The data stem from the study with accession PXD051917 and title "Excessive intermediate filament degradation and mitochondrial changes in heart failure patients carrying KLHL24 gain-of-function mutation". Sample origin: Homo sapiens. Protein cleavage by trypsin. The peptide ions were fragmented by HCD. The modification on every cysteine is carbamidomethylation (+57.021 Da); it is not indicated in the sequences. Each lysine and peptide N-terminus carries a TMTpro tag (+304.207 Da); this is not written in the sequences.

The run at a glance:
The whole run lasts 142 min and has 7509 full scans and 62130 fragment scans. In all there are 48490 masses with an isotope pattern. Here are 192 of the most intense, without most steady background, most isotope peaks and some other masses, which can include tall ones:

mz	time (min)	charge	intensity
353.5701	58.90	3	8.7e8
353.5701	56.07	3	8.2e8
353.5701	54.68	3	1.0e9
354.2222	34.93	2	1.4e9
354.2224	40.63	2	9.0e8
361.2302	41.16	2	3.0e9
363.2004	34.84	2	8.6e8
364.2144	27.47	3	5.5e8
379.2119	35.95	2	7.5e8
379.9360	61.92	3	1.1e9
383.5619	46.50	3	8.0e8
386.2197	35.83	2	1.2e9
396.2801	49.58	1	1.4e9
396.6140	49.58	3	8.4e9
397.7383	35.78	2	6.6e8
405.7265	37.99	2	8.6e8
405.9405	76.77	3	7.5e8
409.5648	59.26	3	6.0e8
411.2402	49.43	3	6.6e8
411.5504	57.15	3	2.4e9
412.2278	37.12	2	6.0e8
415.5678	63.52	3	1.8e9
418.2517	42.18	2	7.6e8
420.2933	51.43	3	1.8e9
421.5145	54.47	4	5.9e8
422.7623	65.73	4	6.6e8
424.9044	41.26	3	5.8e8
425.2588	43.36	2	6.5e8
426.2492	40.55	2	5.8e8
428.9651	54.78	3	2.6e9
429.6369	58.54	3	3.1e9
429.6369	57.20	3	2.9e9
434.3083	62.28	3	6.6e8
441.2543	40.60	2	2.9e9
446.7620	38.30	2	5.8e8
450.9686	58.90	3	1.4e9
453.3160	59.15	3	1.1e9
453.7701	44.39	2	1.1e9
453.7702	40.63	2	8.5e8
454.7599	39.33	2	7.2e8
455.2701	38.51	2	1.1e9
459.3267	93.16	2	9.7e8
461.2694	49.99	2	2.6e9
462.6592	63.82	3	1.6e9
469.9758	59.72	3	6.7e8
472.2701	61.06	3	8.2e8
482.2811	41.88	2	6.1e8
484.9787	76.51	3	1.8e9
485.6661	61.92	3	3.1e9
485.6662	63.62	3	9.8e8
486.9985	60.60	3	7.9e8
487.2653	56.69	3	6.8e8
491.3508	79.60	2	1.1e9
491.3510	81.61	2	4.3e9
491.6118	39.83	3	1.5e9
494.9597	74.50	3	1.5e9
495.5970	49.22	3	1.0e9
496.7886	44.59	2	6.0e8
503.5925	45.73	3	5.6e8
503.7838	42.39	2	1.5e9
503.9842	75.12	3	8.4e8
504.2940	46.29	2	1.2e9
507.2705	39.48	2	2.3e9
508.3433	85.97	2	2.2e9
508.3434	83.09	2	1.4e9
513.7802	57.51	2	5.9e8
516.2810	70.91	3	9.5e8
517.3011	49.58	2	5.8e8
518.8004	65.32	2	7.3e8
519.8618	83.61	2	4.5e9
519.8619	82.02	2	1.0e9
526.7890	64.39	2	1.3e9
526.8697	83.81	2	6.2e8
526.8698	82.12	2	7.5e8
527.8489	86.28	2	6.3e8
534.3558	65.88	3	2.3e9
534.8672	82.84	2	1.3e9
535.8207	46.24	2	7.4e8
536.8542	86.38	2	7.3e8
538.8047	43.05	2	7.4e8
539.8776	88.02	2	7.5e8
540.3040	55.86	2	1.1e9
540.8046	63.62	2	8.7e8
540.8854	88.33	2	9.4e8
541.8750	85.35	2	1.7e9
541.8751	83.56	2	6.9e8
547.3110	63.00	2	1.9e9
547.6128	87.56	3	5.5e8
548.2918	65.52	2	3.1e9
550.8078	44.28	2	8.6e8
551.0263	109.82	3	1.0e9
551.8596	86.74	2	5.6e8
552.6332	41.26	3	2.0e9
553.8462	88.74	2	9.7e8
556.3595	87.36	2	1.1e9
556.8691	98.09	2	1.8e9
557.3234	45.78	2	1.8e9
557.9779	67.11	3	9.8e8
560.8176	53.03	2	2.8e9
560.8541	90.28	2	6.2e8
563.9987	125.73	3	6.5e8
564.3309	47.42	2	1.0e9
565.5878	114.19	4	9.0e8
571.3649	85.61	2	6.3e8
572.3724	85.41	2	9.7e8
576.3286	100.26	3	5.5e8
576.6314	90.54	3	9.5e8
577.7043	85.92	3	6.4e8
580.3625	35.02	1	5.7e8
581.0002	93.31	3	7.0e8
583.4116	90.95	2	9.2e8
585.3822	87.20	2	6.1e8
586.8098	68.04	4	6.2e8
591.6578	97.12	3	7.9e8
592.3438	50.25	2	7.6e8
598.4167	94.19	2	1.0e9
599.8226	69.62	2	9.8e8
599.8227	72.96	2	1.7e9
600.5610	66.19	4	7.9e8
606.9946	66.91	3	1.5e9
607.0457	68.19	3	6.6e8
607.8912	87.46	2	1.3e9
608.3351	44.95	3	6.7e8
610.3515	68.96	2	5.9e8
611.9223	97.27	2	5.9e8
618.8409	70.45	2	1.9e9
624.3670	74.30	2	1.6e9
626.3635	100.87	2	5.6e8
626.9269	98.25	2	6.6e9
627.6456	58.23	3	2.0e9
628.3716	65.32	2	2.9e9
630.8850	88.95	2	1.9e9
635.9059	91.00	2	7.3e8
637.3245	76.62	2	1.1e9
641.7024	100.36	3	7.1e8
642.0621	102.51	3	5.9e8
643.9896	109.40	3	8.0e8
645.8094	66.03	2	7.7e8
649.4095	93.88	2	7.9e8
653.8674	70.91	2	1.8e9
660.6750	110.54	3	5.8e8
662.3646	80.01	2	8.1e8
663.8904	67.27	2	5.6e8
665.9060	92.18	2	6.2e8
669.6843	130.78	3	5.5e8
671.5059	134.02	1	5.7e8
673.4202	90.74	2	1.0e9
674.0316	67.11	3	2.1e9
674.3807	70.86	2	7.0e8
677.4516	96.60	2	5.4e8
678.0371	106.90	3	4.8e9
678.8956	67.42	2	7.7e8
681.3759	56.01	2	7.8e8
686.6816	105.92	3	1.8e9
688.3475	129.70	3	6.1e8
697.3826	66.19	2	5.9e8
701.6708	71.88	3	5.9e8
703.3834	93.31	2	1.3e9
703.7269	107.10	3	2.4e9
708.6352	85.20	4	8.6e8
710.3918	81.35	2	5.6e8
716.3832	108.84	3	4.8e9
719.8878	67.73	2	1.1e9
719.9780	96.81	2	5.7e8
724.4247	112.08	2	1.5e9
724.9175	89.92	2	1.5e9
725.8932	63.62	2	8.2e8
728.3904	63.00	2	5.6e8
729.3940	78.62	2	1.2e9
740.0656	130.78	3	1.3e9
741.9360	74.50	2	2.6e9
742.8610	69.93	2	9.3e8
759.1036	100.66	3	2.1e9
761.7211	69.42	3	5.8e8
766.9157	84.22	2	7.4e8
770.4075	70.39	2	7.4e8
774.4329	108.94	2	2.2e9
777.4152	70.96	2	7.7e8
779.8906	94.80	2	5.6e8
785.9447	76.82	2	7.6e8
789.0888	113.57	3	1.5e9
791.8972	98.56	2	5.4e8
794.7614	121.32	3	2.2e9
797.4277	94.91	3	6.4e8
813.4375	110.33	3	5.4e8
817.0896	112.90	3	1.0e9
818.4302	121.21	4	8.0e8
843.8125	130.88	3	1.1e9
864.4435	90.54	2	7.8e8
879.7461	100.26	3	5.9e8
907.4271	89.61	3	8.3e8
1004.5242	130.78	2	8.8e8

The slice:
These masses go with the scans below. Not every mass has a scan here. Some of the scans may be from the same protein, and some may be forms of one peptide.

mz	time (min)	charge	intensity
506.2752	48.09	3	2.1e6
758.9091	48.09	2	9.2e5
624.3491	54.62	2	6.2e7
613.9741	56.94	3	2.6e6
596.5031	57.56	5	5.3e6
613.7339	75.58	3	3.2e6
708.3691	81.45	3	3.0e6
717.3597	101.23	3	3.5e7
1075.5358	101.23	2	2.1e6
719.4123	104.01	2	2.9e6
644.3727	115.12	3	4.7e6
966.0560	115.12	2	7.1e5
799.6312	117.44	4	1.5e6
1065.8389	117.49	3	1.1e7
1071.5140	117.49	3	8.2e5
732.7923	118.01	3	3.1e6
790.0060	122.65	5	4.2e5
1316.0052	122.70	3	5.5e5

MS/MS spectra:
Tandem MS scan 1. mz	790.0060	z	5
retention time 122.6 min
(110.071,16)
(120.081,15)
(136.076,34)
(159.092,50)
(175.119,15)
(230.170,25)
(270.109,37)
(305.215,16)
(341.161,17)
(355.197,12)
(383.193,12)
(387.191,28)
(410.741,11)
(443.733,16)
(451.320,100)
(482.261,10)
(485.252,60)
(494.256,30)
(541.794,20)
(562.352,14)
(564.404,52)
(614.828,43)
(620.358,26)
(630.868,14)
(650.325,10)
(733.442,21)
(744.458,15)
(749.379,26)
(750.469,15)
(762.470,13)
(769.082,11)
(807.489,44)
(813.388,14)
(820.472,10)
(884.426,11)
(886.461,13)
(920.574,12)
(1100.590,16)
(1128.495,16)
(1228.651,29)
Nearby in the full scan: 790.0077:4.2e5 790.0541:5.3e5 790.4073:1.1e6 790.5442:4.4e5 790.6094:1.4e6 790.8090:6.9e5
Proposed sequence: SHDEITIQPGDIVMVDESQTGEPGWLGGELK
Estimated probability: 0.90
Protein: Isoform 9 of Intersectin-1 (ITSN1, Q15811-9) (or a close relative)
Ion assignments: 451.320 -> y1, 485.252 -> b6-H2O++, 564.404 -> y2, 159.092 -> imm W, 807.489 -> y5, 614.828 -> b8++, 270.109 -> int(PGD), 494.256 -> b6++, 1228.651 -> b8, 387.191 -> b4++, 749.379 -> b11++, 733.442 -> y4-NH3, 541.794 -> b7-H2O++, 341.161 -> int(PGW), 443.733 -> b5++, 1100.590 -> b7, 110.071 -> imm H, 305.215 -> intact tag, 750.469 -> y4, 630.868 -> y9++, 886.461 -> b5, 383.193 -> int(PGDI), 920.574 -> y6, 482.261 -> int(PGDIV)

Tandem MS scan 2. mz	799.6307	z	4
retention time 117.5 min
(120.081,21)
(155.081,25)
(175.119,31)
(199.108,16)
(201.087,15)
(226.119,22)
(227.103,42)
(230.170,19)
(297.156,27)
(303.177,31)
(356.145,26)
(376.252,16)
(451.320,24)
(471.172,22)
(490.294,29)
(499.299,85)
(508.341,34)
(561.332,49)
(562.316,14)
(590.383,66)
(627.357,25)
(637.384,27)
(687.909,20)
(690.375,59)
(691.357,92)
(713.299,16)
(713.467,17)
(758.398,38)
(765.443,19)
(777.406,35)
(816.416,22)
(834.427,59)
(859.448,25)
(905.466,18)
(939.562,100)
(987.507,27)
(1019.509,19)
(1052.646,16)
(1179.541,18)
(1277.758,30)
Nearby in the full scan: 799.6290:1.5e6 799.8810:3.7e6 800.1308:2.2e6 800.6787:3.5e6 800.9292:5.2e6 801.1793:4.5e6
Proposed sequence: AGGAESGPEEDALSLGAEACNFMQPVGAR
Estimated probability: 0.99
Protein: Synaptopodin 2-like protein (SYNPO2L, Q9H987)
Ion assignments: 499.299 -> y5, 690.375 -> b5, 834.427 -> b7, 561.332 -> b4, 227.103 -> int(PE), 758.398 -> y7, 777.406 -> b6, 175.119 -> y1, 303.177 -> y3, 490.294 -> b3, 356.145 -> int(PEE), 627.357 -> y6, 155.081 -> int(GP), 816.416 -> b7-H2O, 226.119 -> int(QP), 471.172 -> int(PEED), 120.081 -> imm F, 1019.509 -> y9, 905.466 -> y8, 1179.541 -> y10, 376.252 -> b1, 199.108 -> int(PE-CO), 201.087 -> int(AE)
Apparently also in the isolation window: EQEPAQLNGAAEPGAGPPQLPEALLLQR, 4+, precursor 800.43. Ions: 562.316 -> b2, 691.357 -> b3, 713.467 -> y6, 859.448 -> b5, 939.562 -> y8, 987.507 -> b6, 1052.646 -> y9, 1277.758 -> y11

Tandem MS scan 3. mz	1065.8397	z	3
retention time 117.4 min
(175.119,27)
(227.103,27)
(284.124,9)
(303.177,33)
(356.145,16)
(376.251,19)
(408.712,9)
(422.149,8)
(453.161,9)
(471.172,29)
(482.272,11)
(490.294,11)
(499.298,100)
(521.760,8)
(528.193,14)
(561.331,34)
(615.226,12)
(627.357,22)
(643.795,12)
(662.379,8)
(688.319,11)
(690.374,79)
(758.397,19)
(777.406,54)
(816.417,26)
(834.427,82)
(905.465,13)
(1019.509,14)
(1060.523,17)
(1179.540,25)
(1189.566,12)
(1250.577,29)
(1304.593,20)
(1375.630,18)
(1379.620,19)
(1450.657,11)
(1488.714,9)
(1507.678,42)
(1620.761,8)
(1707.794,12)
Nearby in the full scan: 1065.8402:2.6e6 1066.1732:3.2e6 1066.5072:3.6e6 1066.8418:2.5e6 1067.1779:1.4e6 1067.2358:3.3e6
The same neutral mass as scan 2, in a different charge state and at about the same time. Recurring here: that scan's y1, y3, y5, y6, y7, y8, y9 and y10.
Proposed sequence: AGGAESGPEEDALSLGAEACNFMQPVGAR
Estimated probability: 0.99
Protein: Synaptopodin 2-like protein (SYNPO2L, Q9H987)
Ion assignments: 499.298 -> y5, 834.427 -> b7, 690.374 -> b5, 777.406 -> b6, 1507.678 -> y14, 561.331 -> b4, 303.177 -> y3, 471.172 -> int(PEED), 1250.577 -> y11, 227.103 -> int(PE), 175.119 -> y1, 816.417 -> b7-H2O, 1179.540 -> y10, 627.357 -> y6, 1304.593 -> b11, 376.251 -> b1, 1379.620 -> y12, 758.397 -> y7, 1375.630 -> b12, 1060.523 -> b9, 356.145 -> int(PEE), 1019.509 -> y9, 905.465 -> y8, 1189.566 -> b10, 1707.794 -> y16, 1450.657 -> y13, 490.294 -> b3, 482.272 -> y5-NH3, 284.124 -> int(GPE), 1488.714 -> b13, 1620.761 -> y15, 662.379 -> a5, 422.149 -> int(CNF)

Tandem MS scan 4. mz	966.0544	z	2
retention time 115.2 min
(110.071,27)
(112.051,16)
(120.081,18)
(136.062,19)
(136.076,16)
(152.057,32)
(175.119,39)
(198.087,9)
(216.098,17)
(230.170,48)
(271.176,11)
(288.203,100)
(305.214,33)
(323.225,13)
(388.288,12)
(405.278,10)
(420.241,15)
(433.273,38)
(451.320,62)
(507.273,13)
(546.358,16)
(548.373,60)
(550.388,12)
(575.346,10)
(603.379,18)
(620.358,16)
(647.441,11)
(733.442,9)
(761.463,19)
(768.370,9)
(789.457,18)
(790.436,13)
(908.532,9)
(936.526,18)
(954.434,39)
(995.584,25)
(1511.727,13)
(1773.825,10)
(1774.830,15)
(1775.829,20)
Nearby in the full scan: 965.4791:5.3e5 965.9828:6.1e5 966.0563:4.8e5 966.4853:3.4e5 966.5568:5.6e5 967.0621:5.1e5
Proposed sequence: QIGWFPANYVK
Estimated probability: 0.99
Protein: Isoform 9 of Intersectin-1 (ITSN1, Q15811-9) (or a close relative)
Ion assignments: 451.320 -> y1, 433.273 -> b1, 305.214 -> intact tag, 995.584 -> y6, 761.463 -> a4, 936.526 -> b5, 789.457 -> b4, 120.081 -> imm F, 603.379 -> b3, 546.358 -> b2, 136.076 -> imm Y, 550.388 -> y2, 405.278 -> a1, 908.532 -> a5
Apparently also in the isolation window: DSLLQDGEFSMDLR, 2+, precursor 965.48. Ions: 175.119 -> y1, 288.203 -> y2, 507.273 -> b2, 620.358 -> b3, 733.442 -> b4, 768.370 -> y6, 954.434 -> y8

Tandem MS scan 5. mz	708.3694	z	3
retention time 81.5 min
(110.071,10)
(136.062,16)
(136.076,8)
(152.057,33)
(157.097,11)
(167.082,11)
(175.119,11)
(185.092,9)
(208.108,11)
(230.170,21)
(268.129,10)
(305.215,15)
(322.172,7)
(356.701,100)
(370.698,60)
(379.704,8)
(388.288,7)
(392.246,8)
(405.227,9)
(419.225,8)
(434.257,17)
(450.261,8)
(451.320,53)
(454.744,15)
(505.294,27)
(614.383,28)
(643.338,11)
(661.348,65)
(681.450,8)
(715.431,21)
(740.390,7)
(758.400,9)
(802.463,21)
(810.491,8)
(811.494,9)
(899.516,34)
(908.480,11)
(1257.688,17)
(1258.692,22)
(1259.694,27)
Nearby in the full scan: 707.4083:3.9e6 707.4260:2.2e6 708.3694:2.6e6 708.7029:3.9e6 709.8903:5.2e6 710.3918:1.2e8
Proposed sequence: EASS(+79.97)PPAVTPSTYK
Estimated probability: 0.75
Not ruled out: EAS(+79.97)SPPAVTPSTYK (prob. 0.25)
Protein: Nascent polypeptide-associated complex subunit alpha, muscle-specific form (NACA, E9PAV3)
Ion assignments for the first candidate: 661.348 -> b4-H3PO4, 451.320 -> y1, 899.516 -> y5, 614.383 -> y2, 505.294 -> b2, 802.463 -> y4, 715.431 -> y3, 434.257 -> b1, 305.215 -> intact tag, 758.400 -> b5-H3PO4, 136.076 -> imm Y, 450.261 -> y5++

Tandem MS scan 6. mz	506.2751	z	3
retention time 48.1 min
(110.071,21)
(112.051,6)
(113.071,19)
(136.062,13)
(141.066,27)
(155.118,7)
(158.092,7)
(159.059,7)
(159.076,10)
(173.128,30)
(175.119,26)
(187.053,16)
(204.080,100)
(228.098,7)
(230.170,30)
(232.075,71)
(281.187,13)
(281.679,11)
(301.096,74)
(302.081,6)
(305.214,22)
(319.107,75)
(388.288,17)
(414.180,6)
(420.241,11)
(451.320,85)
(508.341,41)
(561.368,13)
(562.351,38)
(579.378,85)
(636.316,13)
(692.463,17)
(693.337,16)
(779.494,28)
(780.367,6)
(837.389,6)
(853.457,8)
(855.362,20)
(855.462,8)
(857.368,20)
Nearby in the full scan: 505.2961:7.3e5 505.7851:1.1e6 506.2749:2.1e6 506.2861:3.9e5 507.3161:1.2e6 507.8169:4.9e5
Proposed sequence: DSEGSGTAGK
Estimated probability: 0.99
Protein: Isoform 9 of Intersectin-1 (ITSN1, Q15811-9) (or a close relative)
Ion assignments: 451.320 -> y1, 579.378 -> y3, 508.341 -> y2, 562.351 -> y3-NH3, 305.214 -> intact tag, 693.337 -> b4, 636.316 -> b3, 561.368 -> y3-H2O, 420.241 -> b1, 281.679 -> y3-NH3++, 837.389 -> b6, 780.367 -> b5

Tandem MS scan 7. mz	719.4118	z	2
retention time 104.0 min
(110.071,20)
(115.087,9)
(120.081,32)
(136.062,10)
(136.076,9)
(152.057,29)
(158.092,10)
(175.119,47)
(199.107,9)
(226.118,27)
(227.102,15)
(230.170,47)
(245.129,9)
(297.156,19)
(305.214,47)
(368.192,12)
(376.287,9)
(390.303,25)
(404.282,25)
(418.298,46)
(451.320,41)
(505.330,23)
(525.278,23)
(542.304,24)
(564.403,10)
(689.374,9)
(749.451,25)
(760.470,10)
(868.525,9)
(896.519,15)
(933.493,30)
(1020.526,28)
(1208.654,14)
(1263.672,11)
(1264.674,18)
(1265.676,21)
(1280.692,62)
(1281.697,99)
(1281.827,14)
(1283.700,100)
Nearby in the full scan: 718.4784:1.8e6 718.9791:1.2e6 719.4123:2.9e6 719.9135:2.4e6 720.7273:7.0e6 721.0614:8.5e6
Proposed sequence: LSPFFPQAAR
Estimated probability: 0.99
Protein: Synaptopodin 2-like protein (SYNPO2L, Q9H987)
Ion assignments: 175.119 -> y1, 305.214 -> intact tag, 418.298 -> b1, 120.081 -> imm F, 933.493 -> y8, 1020.526 -> y9, 749.451 -> b4, 390.303 -> a1, 542.304 -> y5, 525.278 -> y5-NH3, 505.330 -> b2, 297.156 -> int(PQA), 896.519 -> b5, 368.192 -> int(PQAA), 158.092 -> y1-NH3, 689.374 -> y6, 868.525 -> a5

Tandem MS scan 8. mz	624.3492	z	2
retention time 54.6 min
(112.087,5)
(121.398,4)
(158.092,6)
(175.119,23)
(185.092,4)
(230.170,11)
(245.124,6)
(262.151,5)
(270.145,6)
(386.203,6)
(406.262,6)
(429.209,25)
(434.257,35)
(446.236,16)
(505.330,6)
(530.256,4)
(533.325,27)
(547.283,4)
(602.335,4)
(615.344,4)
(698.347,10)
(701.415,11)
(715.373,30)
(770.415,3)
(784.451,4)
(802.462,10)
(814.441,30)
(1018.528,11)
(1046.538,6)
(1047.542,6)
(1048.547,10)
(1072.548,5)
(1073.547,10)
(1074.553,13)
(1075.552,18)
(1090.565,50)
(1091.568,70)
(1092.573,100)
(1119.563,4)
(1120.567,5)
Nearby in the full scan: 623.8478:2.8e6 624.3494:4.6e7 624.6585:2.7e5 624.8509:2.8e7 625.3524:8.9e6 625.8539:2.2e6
Proposed sequence: EVPATPSSR
Estimated probability: 0.99
Protein: Nascent polypeptide-associated complex subunit alpha, muscle-specific form (NACA, E9PAV3)
Ion assignments: 434.257 -> b1, 715.373 -> y7, 814.441 -> y8, 533.325 -> b2, 429.209 -> y4-NH3, 175.119 -> y1, 446.236 -> y4, 701.415 -> b4, 698.347 -> y7-NH3, 802.462 -> b5, 270.145 -> int(PAT), 245.124 -> y2-NH3, 406.262 -> a1, 505.330 -> a2, 158.092 -> y1-NH3, 112.087 -> imm R-NH3, 262.151 -> y2, 530.256 -> y5-NH3, 615.344 -> parent-H2O++, 547.283 -> y5, 185.092 -> int(PS), 784.451 -> b5-H2O

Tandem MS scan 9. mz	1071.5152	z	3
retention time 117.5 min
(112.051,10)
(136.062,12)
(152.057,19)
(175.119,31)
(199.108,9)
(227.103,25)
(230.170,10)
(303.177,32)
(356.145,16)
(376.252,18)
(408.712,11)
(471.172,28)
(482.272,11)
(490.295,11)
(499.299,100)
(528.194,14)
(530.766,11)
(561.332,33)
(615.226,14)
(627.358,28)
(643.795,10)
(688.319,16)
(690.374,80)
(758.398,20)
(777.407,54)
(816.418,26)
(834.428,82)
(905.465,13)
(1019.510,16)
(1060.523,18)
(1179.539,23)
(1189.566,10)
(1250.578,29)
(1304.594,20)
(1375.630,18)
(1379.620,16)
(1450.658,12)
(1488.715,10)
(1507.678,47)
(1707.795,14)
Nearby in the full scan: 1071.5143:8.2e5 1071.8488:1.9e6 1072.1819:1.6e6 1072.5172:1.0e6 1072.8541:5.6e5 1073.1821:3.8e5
Proposed sequence: AGGAESGP(+15.99)EEDALSLGAEACNFMQPVGAR selected as M+1
Estimated probability: 0.90
Protein: Synaptopodin 2-like protein (SYNPO2L, Q9H987)
Ion assignments: 499.299 -> y5, 834.428 -> b7, 690.374 -> b5, 777.407 -> b6, 1507.678 -> y14, 561.332 -> b4, 303.177 -> y3, 175.119 -> y1, 1250.578 -> y11, 627.358 -> y6, 816.418 -> b7-H2O, 1179.539 -> y10, 758.398 -> y7, 376.252 -> b1, 1379.620 -> y12, 1019.510 -> y9, 1707.795 -> y16, 905.465 -> y8, 1450.658 -> y13, 490.295 -> b3, 482.272 -> y5-NH3

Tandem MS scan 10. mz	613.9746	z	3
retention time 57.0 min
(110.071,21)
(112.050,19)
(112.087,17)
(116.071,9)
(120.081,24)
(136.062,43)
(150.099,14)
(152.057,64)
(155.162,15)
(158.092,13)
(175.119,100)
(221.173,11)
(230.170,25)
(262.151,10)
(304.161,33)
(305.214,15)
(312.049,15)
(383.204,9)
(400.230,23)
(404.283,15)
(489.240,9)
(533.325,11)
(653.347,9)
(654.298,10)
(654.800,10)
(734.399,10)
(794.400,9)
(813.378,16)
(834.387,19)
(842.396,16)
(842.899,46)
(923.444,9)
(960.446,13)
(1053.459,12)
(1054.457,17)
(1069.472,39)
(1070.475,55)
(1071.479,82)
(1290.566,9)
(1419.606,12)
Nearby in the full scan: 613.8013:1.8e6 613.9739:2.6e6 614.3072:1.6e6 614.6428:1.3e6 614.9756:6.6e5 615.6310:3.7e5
Proposed sequence: VESNEFCNRPQR
Estimated probability: 0.99
Protein: BMP-binding endothelial regulator protein (BMPER, Q8N8U9)
Ion assignments: 175.119 -> y1, 120.081 -> imm F, 400.230 -> y3, 112.087 -> imm R-NH3, 813.378 -> y6-NH3, 404.283 -> b1, 305.214 -> intact tag, 158.092 -> y1-NH3, 960.446 -> y7-NH3, 1419.606 -> y11-NH3, 533.325 -> b2, 654.800 -> y10++ iso1, 654.298 -> y10++, 734.399 -> b4, 653.347 -> y5-NH3, 489.240 -> y7++, 383.204 -> y3-NH3, 1290.566 -> y10-NH3

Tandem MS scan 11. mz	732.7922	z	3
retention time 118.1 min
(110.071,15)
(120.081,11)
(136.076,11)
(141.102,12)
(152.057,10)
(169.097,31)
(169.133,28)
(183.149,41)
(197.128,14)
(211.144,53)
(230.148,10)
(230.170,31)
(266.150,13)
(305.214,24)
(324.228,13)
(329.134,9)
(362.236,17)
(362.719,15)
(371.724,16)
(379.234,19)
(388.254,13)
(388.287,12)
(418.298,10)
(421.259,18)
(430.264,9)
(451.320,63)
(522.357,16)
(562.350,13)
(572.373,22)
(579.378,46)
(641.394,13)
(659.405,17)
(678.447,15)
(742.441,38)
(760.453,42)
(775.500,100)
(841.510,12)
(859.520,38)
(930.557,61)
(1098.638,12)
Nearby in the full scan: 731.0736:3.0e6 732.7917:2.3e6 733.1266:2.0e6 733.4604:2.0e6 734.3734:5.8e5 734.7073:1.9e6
Proposed sequence: GPLSTVAPAPLLPVQK
Estimated probability: 0.99
Protein: Nascent polypeptide-associated complex subunit alpha, muscle-specific form (NACA, E9PAV3)
Ion assignments: 775.500 -> y4, 451.320 -> y1, 930.557 -> b7, 211.144 -> int(PL), 579.378 -> y2, 760.453 -> b5, 183.149 -> int(PL-CO), 859.520 -> b6, 742.441 -> b5-H2O, 169.097 -> int(AP), 169.133 -> int(PV-CO), 305.214 -> intact tag, 572.373 -> b3, 379.234 -> int(PAPL), 362.236 -> b1, 659.405 -> b4, 678.447 -> y3, 197.128 -> int(PV), 562.350 -> y2-NH3, 324.228 -> int(PLL), 641.394 -> b4-H2O, 266.150 -> int(PAP), 388.254 -> y4++, 1098.638 -> b9, 141.102 -> int(AP-CO), 841.510 -> b6-H2O

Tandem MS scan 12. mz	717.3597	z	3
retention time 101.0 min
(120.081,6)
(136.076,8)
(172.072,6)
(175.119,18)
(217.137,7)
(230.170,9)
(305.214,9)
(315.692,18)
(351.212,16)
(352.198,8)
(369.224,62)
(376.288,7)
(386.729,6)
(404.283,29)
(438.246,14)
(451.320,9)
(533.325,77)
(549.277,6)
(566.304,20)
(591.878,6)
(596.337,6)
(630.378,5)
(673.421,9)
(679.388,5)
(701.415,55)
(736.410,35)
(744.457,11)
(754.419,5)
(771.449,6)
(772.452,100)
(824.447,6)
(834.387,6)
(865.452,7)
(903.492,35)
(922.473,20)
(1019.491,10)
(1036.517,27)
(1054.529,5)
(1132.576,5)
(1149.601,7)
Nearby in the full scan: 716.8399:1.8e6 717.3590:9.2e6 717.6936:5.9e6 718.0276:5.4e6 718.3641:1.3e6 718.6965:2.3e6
Proposed sequence: VEPAAMLNGEGLQS(+79.97)PPR
Estimated probability: 0.99
Protein: Synaptopodin 2-like protein (SYNPO2L, Q9H987)
Ion assignments: 772.452 -> b5, 533.325 -> b2, 369.224 -> y3, 701.415 -> b4, 736.410 -> y7-H3PO4, 903.492 -> b6, 404.283 -> b1, 1036.517 -> y10-H3PO4, 922.473 -> y9-H3PO4, 566.304 -> y5-H3PO4, 175.119 -> y1, 351.212 -> y3-H2O, 438.246 -> y4-H3PO4, 744.457 -> a5, 673.421 -> a4, 305.214 -> intact tag, 352.198 -> y3-NH3, 376.288 -> a1, 1149.601 -> y11-H3PO4, 865.452 -> y8-H3PO4, 172.072 -> int(NG), 834.387 -> y7, 630.378 -> b3, 679.388 -> y6-H3PO4

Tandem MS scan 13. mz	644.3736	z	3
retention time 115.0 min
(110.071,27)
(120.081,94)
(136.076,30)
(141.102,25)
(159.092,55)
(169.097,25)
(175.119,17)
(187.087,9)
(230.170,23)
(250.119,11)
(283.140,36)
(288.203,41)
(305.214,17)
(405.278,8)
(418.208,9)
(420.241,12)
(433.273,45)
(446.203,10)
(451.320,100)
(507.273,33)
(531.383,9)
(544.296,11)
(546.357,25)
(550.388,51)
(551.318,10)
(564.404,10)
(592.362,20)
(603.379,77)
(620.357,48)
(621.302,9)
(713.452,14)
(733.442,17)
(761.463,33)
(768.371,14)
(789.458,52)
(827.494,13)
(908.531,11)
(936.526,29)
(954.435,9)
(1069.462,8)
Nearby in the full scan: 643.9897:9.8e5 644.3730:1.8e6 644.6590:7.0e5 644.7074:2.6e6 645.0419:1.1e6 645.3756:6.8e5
Same neutral mass as scan 4, in a different charge state and at about the same time. The peaks in common include that scan's b1, b2, b3, b4, b5, y1 and y2.
Proposed sequence: QIGWFPANYVK
Estimated probability: 0.99
Protein: Isoform 9 of Intersectin-1 (ITSN1, Q15811-9) (or a close relative)
Ion assignments: 451.320 -> y1, 120.081 -> imm F, 603.379 -> b3, 159.092 -> imm W, 789.458 -> b4, 550.388 -> y2, 433.273 -> b1, 283.140 -> int(PAN), 761.463 -> a4, 136.076 -> imm Y, 936.526 -> b5, 546.357 -> b2, 141.102 -> int(PA-CO), 169.097 -> int(PA), 305.214 -> intact tag, 713.452 -> y3, 827.494 -> y4, 908.531 -> a5, 446.203 -> int(PANY), 405.278 -> a1
Apparently also in the isolation window: DSLLQDGEFSMDLR, 3+, precursor 643.99. Ions: 175.119 -> y1, 288.203 -> y2, 507.273 -> b2, 620.357 -> b3, 621.302 -> y5, 733.442 -> b4, 768.371 -> y6, 954.435 -> y8, 1069.462 -> y9

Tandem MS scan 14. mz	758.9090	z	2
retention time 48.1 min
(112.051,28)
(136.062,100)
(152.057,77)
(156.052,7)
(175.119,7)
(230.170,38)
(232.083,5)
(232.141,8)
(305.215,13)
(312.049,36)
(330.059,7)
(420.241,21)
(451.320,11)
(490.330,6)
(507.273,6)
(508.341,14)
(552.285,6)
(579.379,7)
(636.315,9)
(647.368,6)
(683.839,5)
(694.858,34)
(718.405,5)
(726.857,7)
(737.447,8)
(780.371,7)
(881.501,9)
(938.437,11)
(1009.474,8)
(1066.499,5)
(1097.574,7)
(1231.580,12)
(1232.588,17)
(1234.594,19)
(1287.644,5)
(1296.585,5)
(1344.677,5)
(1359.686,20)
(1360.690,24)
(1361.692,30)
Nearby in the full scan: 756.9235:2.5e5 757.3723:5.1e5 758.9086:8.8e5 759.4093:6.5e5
Same neutral mass as scan 6, at another charge and at about the same time. Recurring here: scan 6's b1, b3, b5, y1, y2 and y3.
Proposed sequence: DSEGSGTAGK
Estimated probability: 0.99
Protein: Isoform 9 of Intersectin-1 (ITSN1, Q15811-9) (or a close relative)
Ion assignments: 420.241 -> b1, 508.341 -> y2, 305.215 -> intact tag, 938.437 -> b7, 451.320 -> y1, 636.315 -> b3, 881.501 -> y7, 1009.474 -> b8, 737.447 -> y5, 579.379 -> y3, 1097.574 -> y9, 780.371 -> b5, 507.273 -> b2, 490.330 -> y2-H2O, 1066.499 -> b9

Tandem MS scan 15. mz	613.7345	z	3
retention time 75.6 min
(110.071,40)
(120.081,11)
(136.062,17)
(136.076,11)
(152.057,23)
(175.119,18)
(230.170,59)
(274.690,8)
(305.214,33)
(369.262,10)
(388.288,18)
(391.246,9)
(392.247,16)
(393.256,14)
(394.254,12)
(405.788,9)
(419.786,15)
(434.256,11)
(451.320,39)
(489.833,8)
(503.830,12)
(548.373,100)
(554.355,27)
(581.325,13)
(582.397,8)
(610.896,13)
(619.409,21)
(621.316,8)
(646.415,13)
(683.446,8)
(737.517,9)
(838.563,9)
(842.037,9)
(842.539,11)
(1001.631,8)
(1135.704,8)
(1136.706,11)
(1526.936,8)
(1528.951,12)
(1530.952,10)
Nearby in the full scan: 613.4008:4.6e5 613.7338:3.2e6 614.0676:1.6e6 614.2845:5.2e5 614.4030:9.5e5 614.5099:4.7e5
Proposed sequence: KTPATLAPK
Estimated probability: 0.99
Protein: Nascent polypeptide-associated complex subunit alpha, muscle-specific form (NACA, E9PAV3)
Ion assignments: 548.373 -> y2, 451.320 -> y1, 305.214 -> intact tag, 554.355 -> b5++, 619.409 -> y3, 419.786 -> b2++, 610.896 -> b6++, 646.415 -> b7++, 503.830 -> b4++, 369.262 -> b1++, 737.517 -> b1, 838.563 -> b2, 1001.631 -> y7, 274.690 -> y2++

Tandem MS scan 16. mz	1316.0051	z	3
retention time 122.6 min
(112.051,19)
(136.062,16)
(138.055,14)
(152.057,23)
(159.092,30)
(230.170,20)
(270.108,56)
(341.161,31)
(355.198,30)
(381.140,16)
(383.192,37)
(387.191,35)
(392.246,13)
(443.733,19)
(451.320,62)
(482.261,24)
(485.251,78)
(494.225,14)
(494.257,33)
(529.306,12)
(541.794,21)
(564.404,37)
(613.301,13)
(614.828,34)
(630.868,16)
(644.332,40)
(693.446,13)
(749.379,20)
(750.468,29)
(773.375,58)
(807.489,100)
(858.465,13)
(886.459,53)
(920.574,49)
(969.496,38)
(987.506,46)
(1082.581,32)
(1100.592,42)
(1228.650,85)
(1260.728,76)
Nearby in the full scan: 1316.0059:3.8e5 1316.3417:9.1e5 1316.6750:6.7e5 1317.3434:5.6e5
Same neutral mass as scan 1, at another charge and at about the same time. Shared peaks include that scan's b8++, b11++, y1, y2, y4, y5, y6 and y9++.
Proposed sequence: SHDEITIQPGDIVMVDESQTGEPGWLGGELK
Estimated probability: 0.99
Protein: Isoform 9 of Intersectin-1 (ITSN1, Q15811-9) (or a close relative)
Ion assignments: 807.489 -> y5, 1228.650 -> b8, 485.251 -> b6-H2O++, 1260.728 -> y9, 451.320 -> y1, 773.375 -> b4, 270.108 -> int(PGD), 886.459 -> b5, 920.574 -> y6, 987.506 -> b6, 1100.592 -> b7, 644.332 -> b3, 969.496 -> b6-H2O, 564.404 -> y2, 383.192 -> int(PGDI), 387.191 -> b4++, 614.828 -> b8++, 494.257 -> b6++, 1082.581 -> b7-H2O, 341.161 -> int(PGW), 159.092 -> imm W, 750.468 -> y4, 482.261 -> int(PGDIV), 541.794 -> b7-H2O++, 749.379 -> b11++, 443.733 -> b5++, 630.868 -> y9++, 693.446 -> y3, 392.246 -> b1, 613.301 -> int(PGDIVM), 858.465 -> a5, 529.306 -> b2

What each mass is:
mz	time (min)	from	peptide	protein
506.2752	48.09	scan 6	DSEGSGTAGK	ITSN1 (or a close relative)
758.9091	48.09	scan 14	DSEGSGTAGK	ITSN1 (or a close relative)
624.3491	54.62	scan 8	EVPATPSSR	NACA
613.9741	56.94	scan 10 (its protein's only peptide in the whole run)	VESNEFCNRPQR	BMPER (rests on one peptide)
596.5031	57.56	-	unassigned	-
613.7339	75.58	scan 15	KTPATLAPK	NACA
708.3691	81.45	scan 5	EASS(+79.97)PPAVTPSTYK (site uncertain)	NACA
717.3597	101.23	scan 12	VEPAAMLNGEGLQS(+79.97)PPR	SYNPO2L
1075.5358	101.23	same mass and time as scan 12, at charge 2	VEPAAMLNGEGLQS(+79.97)PPR	SYNPO2L
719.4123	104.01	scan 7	LSPFFPQAAR	SYNPO2L
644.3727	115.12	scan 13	QIGWFPANYVK	ITSN1 (or a close relative)
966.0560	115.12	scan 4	QIGWFPANYVK	ITSN1 (or a close relative)
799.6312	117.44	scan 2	AGGAESGPEEDALSLGAEACNFMQPVGAR	SYNPO2L
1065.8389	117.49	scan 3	AGGAESGPEEDALSLGAEACNFMQPVGAR	SYNPO2L
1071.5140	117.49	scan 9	AGGAESGP(+15.99)EEDALSLGAEACNFMQPVGAR selected as M+1	SYNPO2L
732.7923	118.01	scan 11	GPLSTVAPAPLLPVQK	NACA
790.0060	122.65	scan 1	SHDEITIQPGDIVMVDESQTGEPGWLGGELK	ITSN1 (or a close relative)
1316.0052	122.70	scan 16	SHDEITIQPGDIVMVDESQTGEPGWLGGELK	ITSN1 (or a close relative)

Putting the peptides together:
- Scans 1, 4, 6, 13, 14 and 16: 3 peptides of Isoform 9 of Intersectin-1 (ITSN1, Q15811-9). These scans cover residues 755-785, 1054-1063 and 1119-1129 of its 1660 residues. Each could also come from a close relative.
- Scans 2, 3, 7, 9 and 12: 3 peptides of Synaptopodin 2-like protein (SYNPO2L, Q9H987). These scans cover residues 408-424, 665-693 and 817-826 of its 977 residues.
- Scans 5, 8, 11 and 15: 4 peptides of Nascent polypeptide-associated complex subunit alpha, muscle-specific form (NACA, E9PAV3). These scans cover residues 1515-1523, 1537-1545, 1578-1591 and 1728-1743 of its 2078 residues.